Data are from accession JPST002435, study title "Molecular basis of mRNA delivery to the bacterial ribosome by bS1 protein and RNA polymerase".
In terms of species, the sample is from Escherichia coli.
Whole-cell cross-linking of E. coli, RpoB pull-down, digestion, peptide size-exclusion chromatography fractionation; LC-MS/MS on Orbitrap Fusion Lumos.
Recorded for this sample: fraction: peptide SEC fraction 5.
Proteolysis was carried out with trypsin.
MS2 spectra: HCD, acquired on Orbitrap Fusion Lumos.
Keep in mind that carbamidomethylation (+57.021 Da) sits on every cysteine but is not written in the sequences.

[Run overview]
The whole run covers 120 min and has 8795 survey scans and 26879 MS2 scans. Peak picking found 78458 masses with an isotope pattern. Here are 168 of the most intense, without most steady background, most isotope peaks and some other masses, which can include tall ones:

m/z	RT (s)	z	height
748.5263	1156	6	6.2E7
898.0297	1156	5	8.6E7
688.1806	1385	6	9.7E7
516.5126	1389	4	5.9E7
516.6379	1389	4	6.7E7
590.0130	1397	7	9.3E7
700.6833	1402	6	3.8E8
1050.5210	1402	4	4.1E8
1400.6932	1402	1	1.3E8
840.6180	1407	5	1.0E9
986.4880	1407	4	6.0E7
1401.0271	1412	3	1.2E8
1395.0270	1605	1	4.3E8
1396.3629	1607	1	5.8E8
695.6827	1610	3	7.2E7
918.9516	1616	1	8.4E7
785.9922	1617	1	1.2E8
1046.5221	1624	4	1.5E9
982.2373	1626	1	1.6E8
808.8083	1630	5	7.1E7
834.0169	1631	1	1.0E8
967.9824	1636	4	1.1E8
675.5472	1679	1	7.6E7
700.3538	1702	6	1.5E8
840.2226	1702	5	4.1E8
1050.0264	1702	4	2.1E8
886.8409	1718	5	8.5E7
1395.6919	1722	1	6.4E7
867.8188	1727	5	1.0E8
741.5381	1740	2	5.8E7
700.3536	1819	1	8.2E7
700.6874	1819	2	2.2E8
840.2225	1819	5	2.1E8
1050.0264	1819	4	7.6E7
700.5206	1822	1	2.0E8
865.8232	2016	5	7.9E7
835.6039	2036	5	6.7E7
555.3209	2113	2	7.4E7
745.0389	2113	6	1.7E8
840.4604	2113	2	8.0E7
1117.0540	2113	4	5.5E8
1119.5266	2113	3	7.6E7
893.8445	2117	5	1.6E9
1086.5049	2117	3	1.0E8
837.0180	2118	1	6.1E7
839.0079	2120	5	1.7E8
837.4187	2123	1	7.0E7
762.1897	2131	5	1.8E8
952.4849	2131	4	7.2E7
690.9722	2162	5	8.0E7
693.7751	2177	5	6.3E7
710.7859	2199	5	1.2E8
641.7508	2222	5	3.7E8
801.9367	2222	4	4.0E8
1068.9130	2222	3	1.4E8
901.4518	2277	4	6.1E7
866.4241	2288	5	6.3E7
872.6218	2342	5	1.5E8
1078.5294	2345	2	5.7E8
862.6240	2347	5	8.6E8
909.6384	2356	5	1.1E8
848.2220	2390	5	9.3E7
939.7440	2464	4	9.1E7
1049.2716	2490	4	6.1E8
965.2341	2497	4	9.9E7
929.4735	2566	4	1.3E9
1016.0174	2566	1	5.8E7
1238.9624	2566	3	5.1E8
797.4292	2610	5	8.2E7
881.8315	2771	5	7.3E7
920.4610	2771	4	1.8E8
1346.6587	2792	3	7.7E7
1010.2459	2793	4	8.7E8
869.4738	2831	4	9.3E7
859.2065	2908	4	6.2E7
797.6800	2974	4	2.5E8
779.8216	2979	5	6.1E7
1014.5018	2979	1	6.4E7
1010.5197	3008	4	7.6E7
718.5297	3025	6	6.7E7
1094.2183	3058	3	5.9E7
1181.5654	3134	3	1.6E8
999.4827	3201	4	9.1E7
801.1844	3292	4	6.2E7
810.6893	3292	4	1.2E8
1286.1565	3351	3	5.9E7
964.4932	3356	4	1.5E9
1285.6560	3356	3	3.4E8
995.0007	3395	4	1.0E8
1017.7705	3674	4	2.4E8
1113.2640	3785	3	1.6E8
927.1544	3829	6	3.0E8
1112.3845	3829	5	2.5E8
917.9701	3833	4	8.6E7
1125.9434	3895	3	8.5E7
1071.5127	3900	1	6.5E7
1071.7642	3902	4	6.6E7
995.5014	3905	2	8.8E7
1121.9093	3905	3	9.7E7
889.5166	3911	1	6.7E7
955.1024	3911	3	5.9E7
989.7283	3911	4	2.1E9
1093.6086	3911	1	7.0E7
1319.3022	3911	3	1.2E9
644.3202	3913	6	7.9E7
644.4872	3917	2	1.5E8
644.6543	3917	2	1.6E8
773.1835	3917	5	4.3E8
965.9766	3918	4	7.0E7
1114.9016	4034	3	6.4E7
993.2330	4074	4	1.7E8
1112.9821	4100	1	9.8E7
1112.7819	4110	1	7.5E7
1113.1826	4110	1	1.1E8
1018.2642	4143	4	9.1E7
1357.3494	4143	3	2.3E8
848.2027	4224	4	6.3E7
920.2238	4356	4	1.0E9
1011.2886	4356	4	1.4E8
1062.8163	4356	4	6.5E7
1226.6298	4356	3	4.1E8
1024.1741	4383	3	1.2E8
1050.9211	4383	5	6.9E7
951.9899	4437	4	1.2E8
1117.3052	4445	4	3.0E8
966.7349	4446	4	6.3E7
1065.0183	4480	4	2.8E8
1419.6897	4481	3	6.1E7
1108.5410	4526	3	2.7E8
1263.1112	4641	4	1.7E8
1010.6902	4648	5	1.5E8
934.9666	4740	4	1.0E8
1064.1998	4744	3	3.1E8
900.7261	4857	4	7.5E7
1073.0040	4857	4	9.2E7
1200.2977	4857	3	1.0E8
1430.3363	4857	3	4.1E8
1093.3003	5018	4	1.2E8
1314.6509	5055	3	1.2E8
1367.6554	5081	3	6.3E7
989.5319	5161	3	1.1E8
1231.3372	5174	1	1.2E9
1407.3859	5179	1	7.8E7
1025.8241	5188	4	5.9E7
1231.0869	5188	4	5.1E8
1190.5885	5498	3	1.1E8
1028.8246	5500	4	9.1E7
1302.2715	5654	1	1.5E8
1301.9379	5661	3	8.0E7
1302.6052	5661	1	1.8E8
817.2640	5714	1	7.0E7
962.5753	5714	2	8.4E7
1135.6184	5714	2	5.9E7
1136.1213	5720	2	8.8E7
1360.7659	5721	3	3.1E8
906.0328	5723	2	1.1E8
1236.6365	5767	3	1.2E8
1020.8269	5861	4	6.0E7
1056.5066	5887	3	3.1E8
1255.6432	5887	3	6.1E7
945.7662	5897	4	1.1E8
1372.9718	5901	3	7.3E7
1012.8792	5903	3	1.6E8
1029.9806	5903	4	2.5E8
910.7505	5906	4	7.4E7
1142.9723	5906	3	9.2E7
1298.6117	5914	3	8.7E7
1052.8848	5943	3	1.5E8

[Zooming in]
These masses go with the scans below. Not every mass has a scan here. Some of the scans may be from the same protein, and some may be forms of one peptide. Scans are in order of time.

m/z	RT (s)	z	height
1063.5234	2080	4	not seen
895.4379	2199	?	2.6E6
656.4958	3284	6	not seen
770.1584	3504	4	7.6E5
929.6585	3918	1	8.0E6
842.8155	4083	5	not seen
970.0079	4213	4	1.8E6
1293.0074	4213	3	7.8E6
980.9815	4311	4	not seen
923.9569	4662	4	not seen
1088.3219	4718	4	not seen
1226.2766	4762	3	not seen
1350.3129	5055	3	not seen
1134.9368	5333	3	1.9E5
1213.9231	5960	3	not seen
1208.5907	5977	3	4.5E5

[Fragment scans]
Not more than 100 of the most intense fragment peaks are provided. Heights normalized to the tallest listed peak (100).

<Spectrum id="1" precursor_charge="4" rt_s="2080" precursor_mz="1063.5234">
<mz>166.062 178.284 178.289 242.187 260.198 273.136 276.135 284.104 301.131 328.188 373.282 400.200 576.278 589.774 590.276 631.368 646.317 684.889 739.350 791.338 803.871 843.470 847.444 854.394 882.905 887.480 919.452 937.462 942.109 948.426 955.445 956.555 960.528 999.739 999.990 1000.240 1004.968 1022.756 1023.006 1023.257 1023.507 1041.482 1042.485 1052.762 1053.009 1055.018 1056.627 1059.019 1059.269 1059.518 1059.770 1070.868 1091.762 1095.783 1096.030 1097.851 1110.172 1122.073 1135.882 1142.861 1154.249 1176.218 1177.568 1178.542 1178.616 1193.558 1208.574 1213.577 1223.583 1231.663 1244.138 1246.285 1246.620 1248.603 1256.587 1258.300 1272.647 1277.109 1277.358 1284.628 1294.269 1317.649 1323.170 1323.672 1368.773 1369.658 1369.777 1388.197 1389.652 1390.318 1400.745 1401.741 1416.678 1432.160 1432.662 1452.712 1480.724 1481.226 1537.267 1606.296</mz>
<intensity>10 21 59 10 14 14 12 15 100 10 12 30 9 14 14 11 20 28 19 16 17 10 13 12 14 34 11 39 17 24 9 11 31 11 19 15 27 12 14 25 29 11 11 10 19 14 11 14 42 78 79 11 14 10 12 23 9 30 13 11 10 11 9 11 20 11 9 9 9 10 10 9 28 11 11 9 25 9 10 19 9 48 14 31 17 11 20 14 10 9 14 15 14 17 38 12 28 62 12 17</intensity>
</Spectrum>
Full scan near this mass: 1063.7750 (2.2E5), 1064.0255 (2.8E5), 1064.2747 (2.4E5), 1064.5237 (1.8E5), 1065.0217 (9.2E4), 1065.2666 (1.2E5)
Sequence: YHVDFEHLHIGEETGMICVSRPTNPTGNVITDEELLK (prob. 99%)
What each peak is:
b2	301.131
p-NH3 4+ M+2	1059.770
p-NH3 4+ M+1	1059.518
y27 2+ M+1	1481.226
y35 3+	1317.649
p-NH3 4+	1059.269
y24 2+ M+1	1323.672
y8	960.528
y20 2+	1122.073
b3	400.200
y36 4+ M+3	1023.507
y33 3+ M+1	1246.620
y27 2+	1480.724
b17 2+	1004.968
y23 2+	1272.647
y36 4+ M+2	1023.257
b16 2+	948.426
b29 3+	1097.851
y21 2+	1178.616
b10 2+	646.317
b12 2+	739.350
y34 3+	1284.628
b13 2+	803.871
b6	791.338
p-H2O 4+	1059.019
y2	260.198
y24 2+	1323.170
b15 2+	882.905
b9 2+ M+1	590.276
y36 4+ M+1	1023.006
b9 2+	589.774
a2	273.136
y7	847.444
b14 2+	854.394
y3	373.282
y28 2+	1537.267
y36 4+	1022.756
b8 M+1	1042.485
y29 3+	1070.868
b9	1178.542
b8	1041.482
y5	631.368
y2-H2O	242.187
y31 3+	1154.249
y22 2+	1244.138
y33 3+	1246.285

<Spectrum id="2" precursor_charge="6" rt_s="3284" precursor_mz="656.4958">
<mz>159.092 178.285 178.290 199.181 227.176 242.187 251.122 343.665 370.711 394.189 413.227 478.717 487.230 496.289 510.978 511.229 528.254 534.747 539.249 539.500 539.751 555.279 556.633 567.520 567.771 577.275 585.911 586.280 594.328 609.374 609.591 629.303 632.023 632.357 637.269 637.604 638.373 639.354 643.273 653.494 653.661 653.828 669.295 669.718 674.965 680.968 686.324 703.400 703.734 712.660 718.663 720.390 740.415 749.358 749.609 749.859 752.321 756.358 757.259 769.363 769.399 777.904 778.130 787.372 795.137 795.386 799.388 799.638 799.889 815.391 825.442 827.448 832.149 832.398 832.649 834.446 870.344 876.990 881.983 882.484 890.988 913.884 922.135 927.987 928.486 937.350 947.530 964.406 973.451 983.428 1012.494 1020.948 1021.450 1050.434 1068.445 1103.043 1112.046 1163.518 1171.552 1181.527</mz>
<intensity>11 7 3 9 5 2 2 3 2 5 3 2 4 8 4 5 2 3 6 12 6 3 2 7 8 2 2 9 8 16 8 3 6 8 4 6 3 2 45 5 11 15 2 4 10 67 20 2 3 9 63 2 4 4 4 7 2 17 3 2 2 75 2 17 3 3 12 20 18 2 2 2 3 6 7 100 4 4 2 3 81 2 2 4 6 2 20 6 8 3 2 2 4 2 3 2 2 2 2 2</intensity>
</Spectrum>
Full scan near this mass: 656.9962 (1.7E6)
Sequence: RLPELMSLLRDDDILILTADHGCDPTWTGTDHTR (prob. 99%)
What each peak is:
b14 2+	834.446
b15 2+	890.988
b13 2+	777.904
y18 3+	680.968
y19 3+	718.663
y17 3+	643.273
b16 2+	947.530
y6	686.324
y7	787.372
y20 3+	756.358
b5	609.374
p-NH3 6+ M+1	653.828
p-NH3 6+	653.661
imm. W	159.092
internal LL-CO	199.181
y10 2+	586.280
b16 3+ M+1	632.357
b4	496.289
y8	973.451
b15 3+	594.328
y16 3+	609.591
b16 3+	632.023
y17 2+	964.406
y22 3+	832.398
internal LL	227.176
p-H2O 6+	653.494
y7 2+	394.189
y4-NH3	511.229
y18 2+ M+1	1021.450
y8 2+	487.230
b17 3+	669.718
b6	740.415
b18 3+ M+1	703.734
y6 2+	343.665
y5	629.303
b15-H2O 2+ M+1	882.484
y3	413.227
y16 2+	913.884
y18 2+	1020.948
b15-H2O 2+	881.983
b14 3+	556.633
y13 2+	752.321
b12 2+	720.390
b14-H2O 2+	825.442
y8-NH3 2+	478.717
y4	528.254
b18 3+	703.400
y6-NH3	669.295
y7-H2O	769.363
y10	1171.552
y15 3+	585.911
y10-H2O 2+	577.275
b7	827.448
b6 2+	370.711

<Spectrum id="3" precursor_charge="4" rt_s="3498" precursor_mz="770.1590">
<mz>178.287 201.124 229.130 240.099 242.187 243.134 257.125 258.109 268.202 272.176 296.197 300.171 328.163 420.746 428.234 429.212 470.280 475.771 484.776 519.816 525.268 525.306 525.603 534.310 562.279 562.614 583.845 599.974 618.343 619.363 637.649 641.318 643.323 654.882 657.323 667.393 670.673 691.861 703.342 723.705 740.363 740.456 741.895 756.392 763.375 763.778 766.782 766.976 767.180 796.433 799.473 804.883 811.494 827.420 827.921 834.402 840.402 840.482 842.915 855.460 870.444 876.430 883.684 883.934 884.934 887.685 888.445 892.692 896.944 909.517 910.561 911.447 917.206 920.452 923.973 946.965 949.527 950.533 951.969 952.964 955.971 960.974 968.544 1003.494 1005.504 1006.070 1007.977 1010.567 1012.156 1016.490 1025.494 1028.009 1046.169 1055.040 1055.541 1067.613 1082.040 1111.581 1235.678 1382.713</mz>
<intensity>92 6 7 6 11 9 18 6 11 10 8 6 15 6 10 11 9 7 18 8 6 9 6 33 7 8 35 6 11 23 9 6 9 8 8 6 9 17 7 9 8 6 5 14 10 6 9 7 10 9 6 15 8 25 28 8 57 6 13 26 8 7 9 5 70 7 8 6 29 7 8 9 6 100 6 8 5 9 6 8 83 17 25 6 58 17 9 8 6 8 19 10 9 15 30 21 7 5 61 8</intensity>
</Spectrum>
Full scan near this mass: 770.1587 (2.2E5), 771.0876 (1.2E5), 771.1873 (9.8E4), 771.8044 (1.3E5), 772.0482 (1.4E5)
Sequence: GAQATDIVVLVVAADDGVM(ox)PQTIEAIQHAK selected as M+1 (prob. 90%)
What each peak is:
y17 2+	920.452
y18 2+	955.971
y16 2+	884.934
y11	1235.678
y19 2+	1005.504
y20 2+ M+1	1055.541
y15 2+ M+1	827.921
b9	855.460
b10	968.544
y15 2+	827.420
b11	1067.613
b3	257.125
y12 2+	691.861
y20 2+	1055.040
b4	328.163
b8	756.392
b5	429.212
y11 2+	618.343
y18 3+	637.649
y7	796.433
y17-H2O 2+	911.447
y19 3+	670.673
internal IE	243.134
b10-H2O	950.533
b7	657.323
y18-H2O 2+	946.965
y12	1382.713
y9	1010.567
a3	229.130
y8	909.517
y18-CH4SO 2+	923.973
y6	667.393
y2-NH3	201.124
b3-NH3	240.099
internal AAD	258.109
y21 2+	1111.581

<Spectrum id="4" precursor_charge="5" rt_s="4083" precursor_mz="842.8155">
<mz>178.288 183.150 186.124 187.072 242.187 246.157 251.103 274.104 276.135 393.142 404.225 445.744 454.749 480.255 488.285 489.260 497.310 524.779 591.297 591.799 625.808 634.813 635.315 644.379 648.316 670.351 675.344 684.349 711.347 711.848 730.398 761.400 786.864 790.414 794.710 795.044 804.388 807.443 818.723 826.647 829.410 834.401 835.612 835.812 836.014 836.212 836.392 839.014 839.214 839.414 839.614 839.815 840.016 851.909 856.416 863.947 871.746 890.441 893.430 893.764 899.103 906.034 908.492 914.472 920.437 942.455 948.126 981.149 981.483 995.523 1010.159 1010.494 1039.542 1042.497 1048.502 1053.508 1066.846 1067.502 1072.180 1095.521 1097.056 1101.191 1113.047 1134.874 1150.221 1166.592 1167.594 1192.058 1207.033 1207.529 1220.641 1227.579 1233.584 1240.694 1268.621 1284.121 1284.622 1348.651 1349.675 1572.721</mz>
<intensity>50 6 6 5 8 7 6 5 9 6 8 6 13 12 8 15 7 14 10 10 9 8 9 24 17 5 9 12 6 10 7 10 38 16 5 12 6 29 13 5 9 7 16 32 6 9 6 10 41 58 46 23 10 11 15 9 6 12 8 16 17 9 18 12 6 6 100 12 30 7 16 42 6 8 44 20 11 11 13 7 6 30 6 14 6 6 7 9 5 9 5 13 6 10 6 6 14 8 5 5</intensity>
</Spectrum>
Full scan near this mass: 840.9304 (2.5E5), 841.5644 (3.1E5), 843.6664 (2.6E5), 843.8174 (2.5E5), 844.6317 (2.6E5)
Sequence: TGKPIFYTSADSVFQIACHEETFGLDKLYELCEIAR selected as M+1 (prob. 85%)
What each peak is:
y23 3+	948.126
p-NH3 5+ M+1	839.414
p-NH3 5+ M+2	839.614
y26 3+	1048.502
y25 3+ M+1	1010.494
p-NH3 5+	839.214
y24 3+ M+1	981.483
y28 3+	1101.191
b7	807.443
b6	644.379
p-NH3 5+ M+3	839.815
y8	1053.508
b8	908.492
y22 3+	899.103
y5	648.316
y25 3+	1010.159
y13 2+	790.414
b9-H2O 2+	489.260
y21 3+	856.416
b10-H2O 2+	524.779
y29 3+	1134.874
y21 2+ M+1	1284.622
y27 3+	1072.180
b8 2+	454.749
y20 2+	1227.579
y20 3+	818.723
b13 2+	684.349
y19 3+	795.044
y7	890.441
y15 2+	914.472
y24 3+	981.149
b11 2+ M+1	591.799
y6	761.400
p-H2O 5+	839.014
b11 2+	591.297
y14 2+	863.947
internal FQ	276.135
b12 2+ M+1	635.315
y19 2+	1192.058
b12-H2O 2+	625.808
b13-H2O 2+	675.344
b7 2+	404.225
b12 2+	634.813
internal KL	242.187
y4	488.285
y2	246.157
b5	497.310
y9 M+1	1167.594
b9	995.523
b30 3+	1150.221
y21 2+	1284.121
y9	1166.592
internal GK	186.124
b12	1268.621
b8-H2O 2+	445.744
b21 3+	794.710
b13-H2O	1349.675
internal AD	187.072
internal SAD	274.104

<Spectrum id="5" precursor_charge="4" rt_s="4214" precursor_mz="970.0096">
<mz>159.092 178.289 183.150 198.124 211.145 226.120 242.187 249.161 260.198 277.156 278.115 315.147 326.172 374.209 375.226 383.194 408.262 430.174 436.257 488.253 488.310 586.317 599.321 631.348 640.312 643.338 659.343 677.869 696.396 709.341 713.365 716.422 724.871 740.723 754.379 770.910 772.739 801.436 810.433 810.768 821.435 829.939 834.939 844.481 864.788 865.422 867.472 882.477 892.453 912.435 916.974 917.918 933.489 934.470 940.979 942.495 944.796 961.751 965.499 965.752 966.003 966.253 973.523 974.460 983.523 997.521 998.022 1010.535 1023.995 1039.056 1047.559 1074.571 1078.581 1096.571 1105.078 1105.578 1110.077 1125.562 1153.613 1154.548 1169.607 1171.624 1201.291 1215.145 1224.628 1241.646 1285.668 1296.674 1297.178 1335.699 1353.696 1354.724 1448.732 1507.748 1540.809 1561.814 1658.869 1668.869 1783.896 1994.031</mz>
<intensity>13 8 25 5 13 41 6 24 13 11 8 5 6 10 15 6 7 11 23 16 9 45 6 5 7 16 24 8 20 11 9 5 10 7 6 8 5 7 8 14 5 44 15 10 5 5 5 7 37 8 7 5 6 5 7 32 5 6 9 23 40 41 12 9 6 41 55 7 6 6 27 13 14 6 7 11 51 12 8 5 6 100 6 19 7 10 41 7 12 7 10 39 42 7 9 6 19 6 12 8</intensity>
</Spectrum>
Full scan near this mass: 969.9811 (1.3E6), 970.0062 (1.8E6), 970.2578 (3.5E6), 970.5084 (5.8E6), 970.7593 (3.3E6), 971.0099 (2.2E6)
Sequence: YIGPEVPKEDLIWQDPLPQPIYNPTEQDIIDLK (prob. 99%)
What each peak is:
y10	1171.624
b17 2+ M+1	998.022
b19 2+	1110.077
y10 2+	586.317
y14 2+	829.939
y12	1448.732
p-NH3 4+ M+2	966.253
internal PQ	226.120
b17 2+	997.521
y11	1285.668
p-NH3 4+ M+1	966.003
b12	1354.724
b15 2+	892.453
y16 2+	942.495
y18 2+	1047.559
internal PL-CO	183.150
a2	249.161
b6	659.343
p-NH3 4+	965.752
internal PLPQ	436.257
internal PKEDLI	696.396
y14	1658.869
b21 2+	1215.145
internal PIYN	488.253
y11 2+	643.338
y3	375.226
b14 2+	834.939
y2	260.198
imm. W	159.092
internal PL	211.145
y9	1074.571
b15	1783.896
b22 2+ M+1	1297.178
y8	973.523
y19 2+ M+1	1105.578
b2	277.156
internal WQD	430.174
b23 2+	1353.696
b11	1241.646
y12 2+	724.871
y7	844.481
internal PIY	374.209
p-H2O 4+	965.499
y4	488.310
internal PQPIYN	713.365
b13	1540.809
b13 2+	770.910
b12 2+	677.869
y10-H2O	1153.613
b17	1994.031
internal YN	278.115
b16 2+	940.979
y19 2+	1105.078
b11-NH3	1224.628
b22 2+	1296.674
y18-NH3 2+	1039.056
y19-NH3 2+	1096.571
b14	1668.869
y2-H2O	242.187
internal PEV	326.172
y13	1561.814
y16-H2O 2+	933.489
internal PQPIY	599.321
internal GPEV	383.194
y6	716.422
internal WQ	315.147
internal PQ-CO	198.124
a6	631.348
b8-NH3	867.472

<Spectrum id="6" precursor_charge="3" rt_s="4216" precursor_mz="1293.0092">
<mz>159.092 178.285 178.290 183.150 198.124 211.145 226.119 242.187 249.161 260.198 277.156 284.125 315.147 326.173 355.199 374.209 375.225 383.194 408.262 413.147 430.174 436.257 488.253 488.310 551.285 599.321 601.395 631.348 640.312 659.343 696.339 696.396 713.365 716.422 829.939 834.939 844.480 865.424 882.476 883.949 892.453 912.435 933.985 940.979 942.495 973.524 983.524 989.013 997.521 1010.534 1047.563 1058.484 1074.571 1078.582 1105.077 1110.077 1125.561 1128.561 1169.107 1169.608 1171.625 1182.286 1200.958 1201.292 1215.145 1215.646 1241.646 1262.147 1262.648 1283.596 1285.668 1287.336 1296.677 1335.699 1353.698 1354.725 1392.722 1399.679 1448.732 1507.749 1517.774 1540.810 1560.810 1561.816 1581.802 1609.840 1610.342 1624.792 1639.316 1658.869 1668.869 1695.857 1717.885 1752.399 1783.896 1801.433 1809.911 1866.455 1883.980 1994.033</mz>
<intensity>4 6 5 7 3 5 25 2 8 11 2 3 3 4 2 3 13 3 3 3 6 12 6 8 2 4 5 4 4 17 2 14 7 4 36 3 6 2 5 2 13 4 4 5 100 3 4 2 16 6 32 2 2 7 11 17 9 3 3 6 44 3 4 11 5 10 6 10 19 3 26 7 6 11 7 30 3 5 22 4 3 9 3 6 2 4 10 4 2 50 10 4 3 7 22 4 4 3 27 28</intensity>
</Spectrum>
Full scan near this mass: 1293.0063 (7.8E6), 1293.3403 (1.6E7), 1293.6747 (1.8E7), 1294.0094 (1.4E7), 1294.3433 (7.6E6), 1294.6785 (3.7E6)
The same neutral mass as scan 5, at another charge and at about the same time. The peaks in common include scan 5's y11, y12, y13, y14, y14 2+, y16 2+, y18 2+ and y19 2+.
Sequence: YIGPEVPKEDLIWQDPLPQPIYNPTEQDIIDLK (prob. 99%)
What each peak is:
y16 2+	942.495
y14	1658.869
y10	1171.625
y14 2+	829.939
y18 2+	1047.563
b12	1354.725
b17	1994.033
y16	1883.980
y11	1285.668
internal PQ	226.119
b15	1783.896
y12	1448.732
y21 2+ M+1	1262.648
b19 2+	1110.077
b6	659.343
b17 2+	997.521
internal PKEDLI	696.396
b15 2+	892.453
y3	375.225
internal PLPQ	436.257
y2	260.198
y31 3+ M+1	1201.292
y19 2+	1105.077
y27 2+ M+1	1610.342
b21 2+ M+1	1215.646
b14	1668.869
y21 2+	1262.147
b13	1540.810
y4	488.310
a2	249.161
b23 2+	1353.698
internal PL-CO	183.150
p-NH3 3+	1287.336
internal PQPIYN	713.365
y20 2+ M+1	1169.608
internal WQD	430.174
b22 2+	1296.677
b11	1241.646
y7	844.480
internal PIYN	488.253
y13	1561.816
b16 2+	940.979
y5	601.395
b21 2+	1215.145
internal PL	211.145
y27 2+	1609.840
internal PQPIY	599.321
y6	716.422
y16-NH3 2+	933.985
internal PEV	326.173
a6	631.348
imm. W	159.092
y31 3+	1200.958
b14 2+	834.939
y8	973.524
internal PIY	374.209
b10	1128.561
internal PQ-CO	198.124
internal GPE	284.125
internal GPEV	383.194
y20 2+	1169.107
internal WQ	315.147
b2	277.156
b17-NH3 2+	989.013
y9	1074.571
y2-H2O	242.187
internal PKE	355.199

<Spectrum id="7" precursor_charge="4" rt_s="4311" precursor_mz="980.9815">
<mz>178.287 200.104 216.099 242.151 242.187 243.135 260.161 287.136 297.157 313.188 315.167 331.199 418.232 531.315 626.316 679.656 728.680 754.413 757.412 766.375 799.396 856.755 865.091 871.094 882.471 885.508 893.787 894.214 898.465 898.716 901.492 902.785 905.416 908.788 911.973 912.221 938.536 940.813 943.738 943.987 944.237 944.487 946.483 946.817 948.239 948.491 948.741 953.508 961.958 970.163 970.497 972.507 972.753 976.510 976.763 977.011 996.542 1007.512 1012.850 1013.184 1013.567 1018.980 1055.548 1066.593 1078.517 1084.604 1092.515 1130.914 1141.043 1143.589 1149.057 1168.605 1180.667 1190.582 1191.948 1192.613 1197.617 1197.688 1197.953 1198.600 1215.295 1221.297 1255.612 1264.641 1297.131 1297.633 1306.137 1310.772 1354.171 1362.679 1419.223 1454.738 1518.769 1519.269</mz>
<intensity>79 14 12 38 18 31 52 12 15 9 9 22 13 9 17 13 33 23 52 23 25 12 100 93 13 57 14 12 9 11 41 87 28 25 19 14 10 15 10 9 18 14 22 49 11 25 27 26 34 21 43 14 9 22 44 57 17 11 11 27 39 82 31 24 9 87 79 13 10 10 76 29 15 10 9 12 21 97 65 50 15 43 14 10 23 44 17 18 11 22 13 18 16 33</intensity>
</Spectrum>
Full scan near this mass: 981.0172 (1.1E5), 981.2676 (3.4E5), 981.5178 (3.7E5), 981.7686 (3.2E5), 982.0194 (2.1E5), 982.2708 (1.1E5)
Sequence: not identified

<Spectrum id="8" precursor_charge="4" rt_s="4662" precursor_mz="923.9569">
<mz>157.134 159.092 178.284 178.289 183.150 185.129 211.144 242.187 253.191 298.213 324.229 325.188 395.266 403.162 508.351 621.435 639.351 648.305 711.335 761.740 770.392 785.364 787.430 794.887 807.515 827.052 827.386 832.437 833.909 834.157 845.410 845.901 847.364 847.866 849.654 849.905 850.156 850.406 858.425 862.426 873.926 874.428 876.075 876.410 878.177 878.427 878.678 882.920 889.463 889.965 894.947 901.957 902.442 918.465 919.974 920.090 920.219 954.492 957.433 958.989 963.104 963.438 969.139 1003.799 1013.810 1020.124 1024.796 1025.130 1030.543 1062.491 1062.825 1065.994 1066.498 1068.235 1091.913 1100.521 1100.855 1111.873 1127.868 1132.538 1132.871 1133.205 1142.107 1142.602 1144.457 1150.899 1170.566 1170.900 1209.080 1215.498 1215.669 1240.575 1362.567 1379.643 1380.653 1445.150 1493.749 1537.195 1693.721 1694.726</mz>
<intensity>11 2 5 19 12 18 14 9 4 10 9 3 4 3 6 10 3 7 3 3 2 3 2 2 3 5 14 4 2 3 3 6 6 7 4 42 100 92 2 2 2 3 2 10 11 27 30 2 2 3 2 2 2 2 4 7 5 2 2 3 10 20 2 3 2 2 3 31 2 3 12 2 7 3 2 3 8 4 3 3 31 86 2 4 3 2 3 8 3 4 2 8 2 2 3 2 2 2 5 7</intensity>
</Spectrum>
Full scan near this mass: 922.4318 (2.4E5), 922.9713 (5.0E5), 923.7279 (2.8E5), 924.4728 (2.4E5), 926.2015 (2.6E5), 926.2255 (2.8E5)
Sequence: ALLPLLWEMFPNHPNLLPAYFAEDDHPQM(ox)EK (prob. 90%)
What each peak is:
b2	185.129
a2	157.134
b6	621.435
b3	298.213
y5	648.305
y14 2+ M+1	847.866
y14 M+1	1694.726
y14 2+	847.364
b5	508.351
y21 3+	827.052
y14	1693.721
b4	395.266
y10	1215.498
y28 4+	849.654
y28 3+	1132.538
y26 3+	1062.491
y25 3+	1024.796
y6	785.364
y9	1144.457
b7	807.515
y22 3+	876.075
y11	1362.567
imm. W	159.092
y18 2+	1065.994

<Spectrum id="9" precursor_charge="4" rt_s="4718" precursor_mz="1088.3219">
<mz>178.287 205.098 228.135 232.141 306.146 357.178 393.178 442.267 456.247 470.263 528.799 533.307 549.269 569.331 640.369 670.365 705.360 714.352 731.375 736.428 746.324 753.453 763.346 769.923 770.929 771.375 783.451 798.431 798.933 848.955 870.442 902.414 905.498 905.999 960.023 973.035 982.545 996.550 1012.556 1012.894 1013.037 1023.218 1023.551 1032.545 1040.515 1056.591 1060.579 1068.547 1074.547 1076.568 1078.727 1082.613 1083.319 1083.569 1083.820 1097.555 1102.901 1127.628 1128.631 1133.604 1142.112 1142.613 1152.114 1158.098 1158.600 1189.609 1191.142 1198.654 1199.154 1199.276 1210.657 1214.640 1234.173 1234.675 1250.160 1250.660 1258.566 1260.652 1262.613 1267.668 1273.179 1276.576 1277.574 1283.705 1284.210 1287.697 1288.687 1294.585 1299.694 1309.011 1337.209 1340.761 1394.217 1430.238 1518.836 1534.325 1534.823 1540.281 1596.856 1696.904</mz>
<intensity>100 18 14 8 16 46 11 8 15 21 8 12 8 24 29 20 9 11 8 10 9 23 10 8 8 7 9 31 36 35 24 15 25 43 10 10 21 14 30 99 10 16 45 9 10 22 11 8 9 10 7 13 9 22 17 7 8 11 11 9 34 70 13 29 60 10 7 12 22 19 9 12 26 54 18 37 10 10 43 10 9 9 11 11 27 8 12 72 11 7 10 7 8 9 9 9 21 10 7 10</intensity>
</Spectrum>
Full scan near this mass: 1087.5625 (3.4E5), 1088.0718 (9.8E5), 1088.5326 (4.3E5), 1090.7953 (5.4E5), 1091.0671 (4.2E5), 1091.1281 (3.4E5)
Sequence: no reliable match

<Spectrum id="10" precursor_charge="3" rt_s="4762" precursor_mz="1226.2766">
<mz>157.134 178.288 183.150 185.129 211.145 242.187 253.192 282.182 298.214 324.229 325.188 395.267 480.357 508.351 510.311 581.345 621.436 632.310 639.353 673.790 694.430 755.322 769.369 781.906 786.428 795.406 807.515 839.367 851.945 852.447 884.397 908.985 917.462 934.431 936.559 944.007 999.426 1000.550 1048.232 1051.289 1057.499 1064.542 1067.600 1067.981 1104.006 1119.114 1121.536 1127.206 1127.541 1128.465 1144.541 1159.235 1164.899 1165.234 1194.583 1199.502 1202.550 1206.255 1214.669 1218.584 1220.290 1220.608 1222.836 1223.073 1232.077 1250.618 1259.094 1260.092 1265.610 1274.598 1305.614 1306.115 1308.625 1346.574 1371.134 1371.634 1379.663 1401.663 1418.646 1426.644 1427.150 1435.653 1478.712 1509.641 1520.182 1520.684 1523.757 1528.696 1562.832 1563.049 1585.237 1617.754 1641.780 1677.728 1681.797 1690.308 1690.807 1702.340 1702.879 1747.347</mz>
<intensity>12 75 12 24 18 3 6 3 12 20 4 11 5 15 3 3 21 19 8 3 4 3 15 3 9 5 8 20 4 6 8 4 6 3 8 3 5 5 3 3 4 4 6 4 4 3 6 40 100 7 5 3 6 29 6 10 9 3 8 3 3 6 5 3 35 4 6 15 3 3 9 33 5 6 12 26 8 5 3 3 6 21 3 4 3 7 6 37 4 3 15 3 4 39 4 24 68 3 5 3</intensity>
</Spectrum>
Against scan 8, this peptide measures about 15.99 Da lighter. The peaks in common include scan 8's b2, b3, b4, b5, b6 and b7. Shifted by that mass: scan 8's y5 to 632.310, y6 to 769.369, y9 to 1128.465, y10 to 1199.502, y11 to 1346.574.
Sequence: ALLPLLWEMFPNHPNLLPAYFAEDDHPQMEK (prob. 99%)
What each peak is:
y28 3+ M+1	1127.541
y28 2+ M+1	1690.807
y28 3+	1127.206
y14	1677.728
y25 2+	1528.696
y21 2+	1232.077
y23 2+ M+1	1371.634
y28 2+	1690.308
b2	185.129
y24 2+	1435.653
b6	621.436
internal LLP	324.229
y14 2+	839.367
y5	632.310
internal LP	211.145
b5	508.351
y6	769.369
y26 2+	1585.237
a2	157.134
b3	298.214
internal LP-CO	183.150
y23 2+	1371.134
b4	395.267
y10	1199.502
y22 2+	1305.614
internal PLLWE	639.353
b8	936.559
b10	1214.669
y7	884.397
b7	807.515
y25-NH3 2+ M+1	1520.684
y9	1128.465
y11	1346.574
b9	1067.600
p-NH3 3+	1220.608
y29 3+	1164.899
y24-NH3 2+	1427.150
b17 2+	1000.550
y8	999.426
a5	480.357
y28-NH3 2+	1681.797
internal PNL	325.188
y27 2+	1641.780
b13	1562.832
y12	1509.641
internal PLLW	510.311
y21-H2O 2+	1223.073
y11 2+	673.790
y25-NH3 2+	1520.182
b16 2+	944.007
internal LPA	282.182
y24-H2O 2+	1426.644
y12 2+	755.322

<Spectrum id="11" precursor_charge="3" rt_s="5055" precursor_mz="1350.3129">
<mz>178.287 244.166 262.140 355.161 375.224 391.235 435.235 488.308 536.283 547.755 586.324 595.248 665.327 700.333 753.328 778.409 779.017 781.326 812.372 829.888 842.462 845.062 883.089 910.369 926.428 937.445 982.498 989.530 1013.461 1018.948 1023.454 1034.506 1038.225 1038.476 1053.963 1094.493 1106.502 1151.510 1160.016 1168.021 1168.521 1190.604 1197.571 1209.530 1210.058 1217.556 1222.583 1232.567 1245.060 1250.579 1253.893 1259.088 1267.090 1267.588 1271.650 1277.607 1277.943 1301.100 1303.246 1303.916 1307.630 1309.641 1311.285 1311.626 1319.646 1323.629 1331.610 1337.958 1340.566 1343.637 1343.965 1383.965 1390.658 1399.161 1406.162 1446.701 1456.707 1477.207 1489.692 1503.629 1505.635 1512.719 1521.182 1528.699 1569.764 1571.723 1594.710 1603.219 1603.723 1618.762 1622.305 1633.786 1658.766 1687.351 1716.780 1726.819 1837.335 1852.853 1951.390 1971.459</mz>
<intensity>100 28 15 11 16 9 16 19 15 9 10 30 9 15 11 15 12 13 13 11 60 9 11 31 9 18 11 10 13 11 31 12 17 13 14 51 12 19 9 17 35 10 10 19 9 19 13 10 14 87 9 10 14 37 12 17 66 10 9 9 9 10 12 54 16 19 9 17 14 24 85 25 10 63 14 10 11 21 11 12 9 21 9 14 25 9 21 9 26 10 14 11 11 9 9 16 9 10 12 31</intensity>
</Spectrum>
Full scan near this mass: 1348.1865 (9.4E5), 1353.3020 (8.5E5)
Sequence: DTPSGHWEIAGVPVLFEWGYFSDHENSFPQELLDK selected as M+2 (prob. 99%)
What each peak is:
b12	1250.579
p-NH3 3+	1343.965
y33 3+ M+1	1277.943
y23 2+	1399.161
y7	842.462
y34 3+ M+1	1311.626
b10	1094.493
b8	910.369
b9	1023.454
b6	595.248
b28 2+ M+1	1603.723
p-H2O 3+	1343.637
y25 2+	1477.207
y26 2+	1512.719
b28-NH3 2+	1594.710
y4	488.308
b11	1151.510
y33 3+	1277.607
y29 2+	1726.819
y3	375.224
y11	1319.646
y2	262.140
y17 2+	1013.461
a12	1222.583
b7	781.326
y34 3+	1311.285
y18 2+	1106.502
a7	753.328
y14	1658.766
y14 2+	829.888
y12	1456.707
y28 2+	1633.786
internal PQE	355.161
y8	989.530
y21 2+	1301.100
b14	1446.701
b12-H2O	1232.567
y10	1190.604
internal PVLFE	586.324
y23-NH3 2+	1390.658
b27-NH3 2+	1521.182
b28 2+	1603.219
y13	1571.723

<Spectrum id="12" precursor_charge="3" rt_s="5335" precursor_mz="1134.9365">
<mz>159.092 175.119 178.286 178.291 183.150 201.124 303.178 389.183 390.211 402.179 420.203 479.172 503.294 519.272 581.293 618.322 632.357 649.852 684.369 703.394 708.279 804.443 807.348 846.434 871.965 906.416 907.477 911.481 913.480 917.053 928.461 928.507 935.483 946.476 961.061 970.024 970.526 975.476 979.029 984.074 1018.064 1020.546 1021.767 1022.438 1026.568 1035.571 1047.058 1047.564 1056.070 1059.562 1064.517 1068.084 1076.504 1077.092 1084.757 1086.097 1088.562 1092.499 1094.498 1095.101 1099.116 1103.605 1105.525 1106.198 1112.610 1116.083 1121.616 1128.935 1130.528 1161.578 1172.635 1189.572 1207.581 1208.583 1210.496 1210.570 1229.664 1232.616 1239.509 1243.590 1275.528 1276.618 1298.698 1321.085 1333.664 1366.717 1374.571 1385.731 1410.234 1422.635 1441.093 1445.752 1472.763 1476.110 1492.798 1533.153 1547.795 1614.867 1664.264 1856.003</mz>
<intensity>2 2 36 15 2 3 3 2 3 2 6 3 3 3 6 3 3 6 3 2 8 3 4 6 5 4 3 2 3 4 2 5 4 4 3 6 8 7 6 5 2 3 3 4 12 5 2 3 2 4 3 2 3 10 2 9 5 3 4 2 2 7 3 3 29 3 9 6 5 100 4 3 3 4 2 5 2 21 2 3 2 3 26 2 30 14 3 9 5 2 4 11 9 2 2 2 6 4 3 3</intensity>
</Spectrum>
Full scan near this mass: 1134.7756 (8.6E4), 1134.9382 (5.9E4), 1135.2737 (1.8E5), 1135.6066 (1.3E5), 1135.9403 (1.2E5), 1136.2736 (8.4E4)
Sequence: LDVSTTESLLIDKAQQLTLTAPEMTALVGGMR (prob. 99%)
What each peak is:
y11	1161.578
y13	1333.664
b21-H2O 2+	1112.610
y12	1232.616
b19-H2O 2+	1026.568
b20-H2O 2+	1077.092
b20 2+	1086.097
b21 2+	1121.616
b18-NH3 2+	970.526
b18 2+	979.029
y4	420.203
y15	1547.795
y11 2+	581.293
p-H2O 3+	1128.935
b18-H2O 2+	970.024
b16 2+	871.965
b19 2+	1035.571
b17 2+	928.507
b11	1172.635
b15	1614.867
b10	1059.562
y9	935.483
b9	946.476
a2	201.124
y5	519.272
y10	1064.517
y6	632.357
y21 2+	1116.083
y8	804.443
b17	1856.003
y1	175.119
y7	703.394
b9-H2O	928.461

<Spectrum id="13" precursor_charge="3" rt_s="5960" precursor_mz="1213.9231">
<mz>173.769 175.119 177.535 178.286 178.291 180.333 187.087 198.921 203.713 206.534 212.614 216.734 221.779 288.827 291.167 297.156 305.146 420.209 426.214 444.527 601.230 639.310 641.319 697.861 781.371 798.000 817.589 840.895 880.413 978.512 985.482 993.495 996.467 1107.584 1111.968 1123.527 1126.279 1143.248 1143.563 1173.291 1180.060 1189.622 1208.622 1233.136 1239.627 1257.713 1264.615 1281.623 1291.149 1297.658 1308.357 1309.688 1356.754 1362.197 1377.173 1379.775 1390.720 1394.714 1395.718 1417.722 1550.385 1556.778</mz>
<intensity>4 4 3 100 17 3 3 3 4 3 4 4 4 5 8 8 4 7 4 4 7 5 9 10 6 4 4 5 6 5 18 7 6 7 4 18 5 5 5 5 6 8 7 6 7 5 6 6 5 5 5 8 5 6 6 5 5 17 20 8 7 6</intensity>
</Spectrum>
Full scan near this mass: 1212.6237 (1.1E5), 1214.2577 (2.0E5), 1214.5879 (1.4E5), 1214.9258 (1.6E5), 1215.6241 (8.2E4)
Sequence: TPGAIM(ox)LGGGNPAQIPEMQDYFQTLLTDMLESGK (prob. 60%)
What each peak is:
b15 M+1	1395.718
y19 2+	1123.527
b11	985.482
b15	1394.714
y3	291.167
internal PAQ	297.156
y11-H2O	1189.622
internal PEMQD	601.230
y4	420.209
y9	993.495
y8	880.413
b14-NH3	1264.615
b14	1281.623
y20 2+	1180.060

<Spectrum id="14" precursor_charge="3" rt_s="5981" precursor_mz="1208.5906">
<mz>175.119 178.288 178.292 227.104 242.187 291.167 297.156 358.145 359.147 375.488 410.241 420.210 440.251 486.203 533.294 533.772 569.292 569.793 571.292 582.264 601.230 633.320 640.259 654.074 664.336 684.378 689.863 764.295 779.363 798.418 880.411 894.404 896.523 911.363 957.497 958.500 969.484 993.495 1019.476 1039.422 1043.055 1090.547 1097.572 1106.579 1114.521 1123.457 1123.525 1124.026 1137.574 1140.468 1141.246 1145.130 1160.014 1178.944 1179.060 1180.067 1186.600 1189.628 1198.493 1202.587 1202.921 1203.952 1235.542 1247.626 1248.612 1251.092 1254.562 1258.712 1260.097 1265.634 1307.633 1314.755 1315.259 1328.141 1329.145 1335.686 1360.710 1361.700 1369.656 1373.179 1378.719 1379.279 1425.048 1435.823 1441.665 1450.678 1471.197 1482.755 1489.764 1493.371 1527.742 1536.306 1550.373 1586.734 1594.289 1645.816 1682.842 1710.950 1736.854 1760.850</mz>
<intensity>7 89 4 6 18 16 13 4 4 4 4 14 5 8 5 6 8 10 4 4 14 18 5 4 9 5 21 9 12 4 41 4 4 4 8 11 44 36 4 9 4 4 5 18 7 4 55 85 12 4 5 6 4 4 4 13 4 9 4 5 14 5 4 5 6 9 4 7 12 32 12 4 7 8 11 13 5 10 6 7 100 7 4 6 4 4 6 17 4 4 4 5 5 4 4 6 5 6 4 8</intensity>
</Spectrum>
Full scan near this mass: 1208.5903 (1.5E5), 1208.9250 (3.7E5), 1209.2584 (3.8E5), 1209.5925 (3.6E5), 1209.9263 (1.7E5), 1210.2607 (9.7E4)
Sequence: TPGAIMLGGGNPAQIPEMQDYFQTLLTDMLESGK (prob. 99%)
What each peak is:
b15	1378.719
y19 2+ M+1	1124.026
y19 2+	1123.525
b11	969.484
y8	880.411
y9	993.495
b14	1265.634
y10	1106.579
y13	1482.755
y3	291.167
internal PEMQD	601.230
p-NH3 3+	1202.921
y4	420.210
y20 2+	1180.067
y12	1335.686
internal PAQ	297.156
y7	779.363
b13	1137.574
b15-NH3	1361.700
internal PEMQDY	764.295
y6	664.336
internal PEMQ	486.203
y23 2+	1328.141
y15	1760.850
y19-H2O 2+	1114.521
internal PE	227.104
b14-NH3	1248.612
y14	1645.816
b15-H2O	1360.710
p-H2O 3+	1202.587
b7	684.378
y5	533.294
b5	440.251
b14-H2O	1247.626
internal PAQI	410.241
internal PEM	358.145
b9	798.418
b6	571.292

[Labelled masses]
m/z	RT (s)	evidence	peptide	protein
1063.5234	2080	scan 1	YHVDFEHLHIGEETGMICVSRPTNPTGNVITDEELLK	avtA
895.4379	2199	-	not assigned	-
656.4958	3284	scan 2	RLPELMSLLRDDDILILTADHGCDPTWTGTDHTR	deoB
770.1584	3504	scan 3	GAQATDIVVLVVAADDGVM(ox)PQTIEAIQHAK selected as M+1	infB
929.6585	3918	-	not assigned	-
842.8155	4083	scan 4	TGKPIFYTSADSVFQIACHEETFGLDKLYELCEIAR selected as M+1	deoB
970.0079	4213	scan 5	YIGPEVPKEDLIWQDPLPQPIYNPTEQDIIDLK	katG1 (or a close relative)
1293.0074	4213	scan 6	YIGPEVPKEDLIWQDPLPQPIYNPTEQDIIDLK	katG1 (or a close relative)
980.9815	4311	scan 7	not assigned	-
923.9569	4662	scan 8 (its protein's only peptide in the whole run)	ALLPLLWEMFPNHPNLLPAYFAEDDHPQM(ox)EK	ygiC (rests on one peptide)
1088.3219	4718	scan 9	not assigned	-
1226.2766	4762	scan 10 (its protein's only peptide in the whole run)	ALLPLLWEMFPNHPNLLPAYFAEDDHPQMEK	ygiC (rests on one peptide)
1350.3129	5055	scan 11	DTPSGHWEIAGVPVLFEWGYFSDHENSFPQELLDK selected as M+2	deoB
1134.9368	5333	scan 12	LDVSTTESLLIDKAQQLTLTAPEMTALVGGMR	katG1 (or a close relative)
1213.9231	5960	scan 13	TPGAIM(ox)LGGGNPAQIPEMQDYFQTLLTDMLESGK (uncertain)	avtA, if the peptide is right
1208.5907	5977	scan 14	TPGAIMLGGGNPAQIPEMQDYFQTLLTDMLESGK	avtA

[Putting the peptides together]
- Scans 1 and 14: 2 peptides of Valine--pyruvate aminotransferase (avtA, P09053). These scans cover residues 29-62 and 167-203 of its 417 residues. Scan 13 may belong here too.
- Scans 2, 4 and 11: 3 peptides of Phosphopentomutase (deoB, P0A6K8). These scans cover residues 97-131, 163-198 and 328-361 of its 407 residues.
- Scans 5, 6 and 12: 2 peptides of Catalase-peroxidase 1 (katG1, Q7A978). These scans cover residues 422-454 and 586-617 of its 726 residues. Each could also come from a close relative.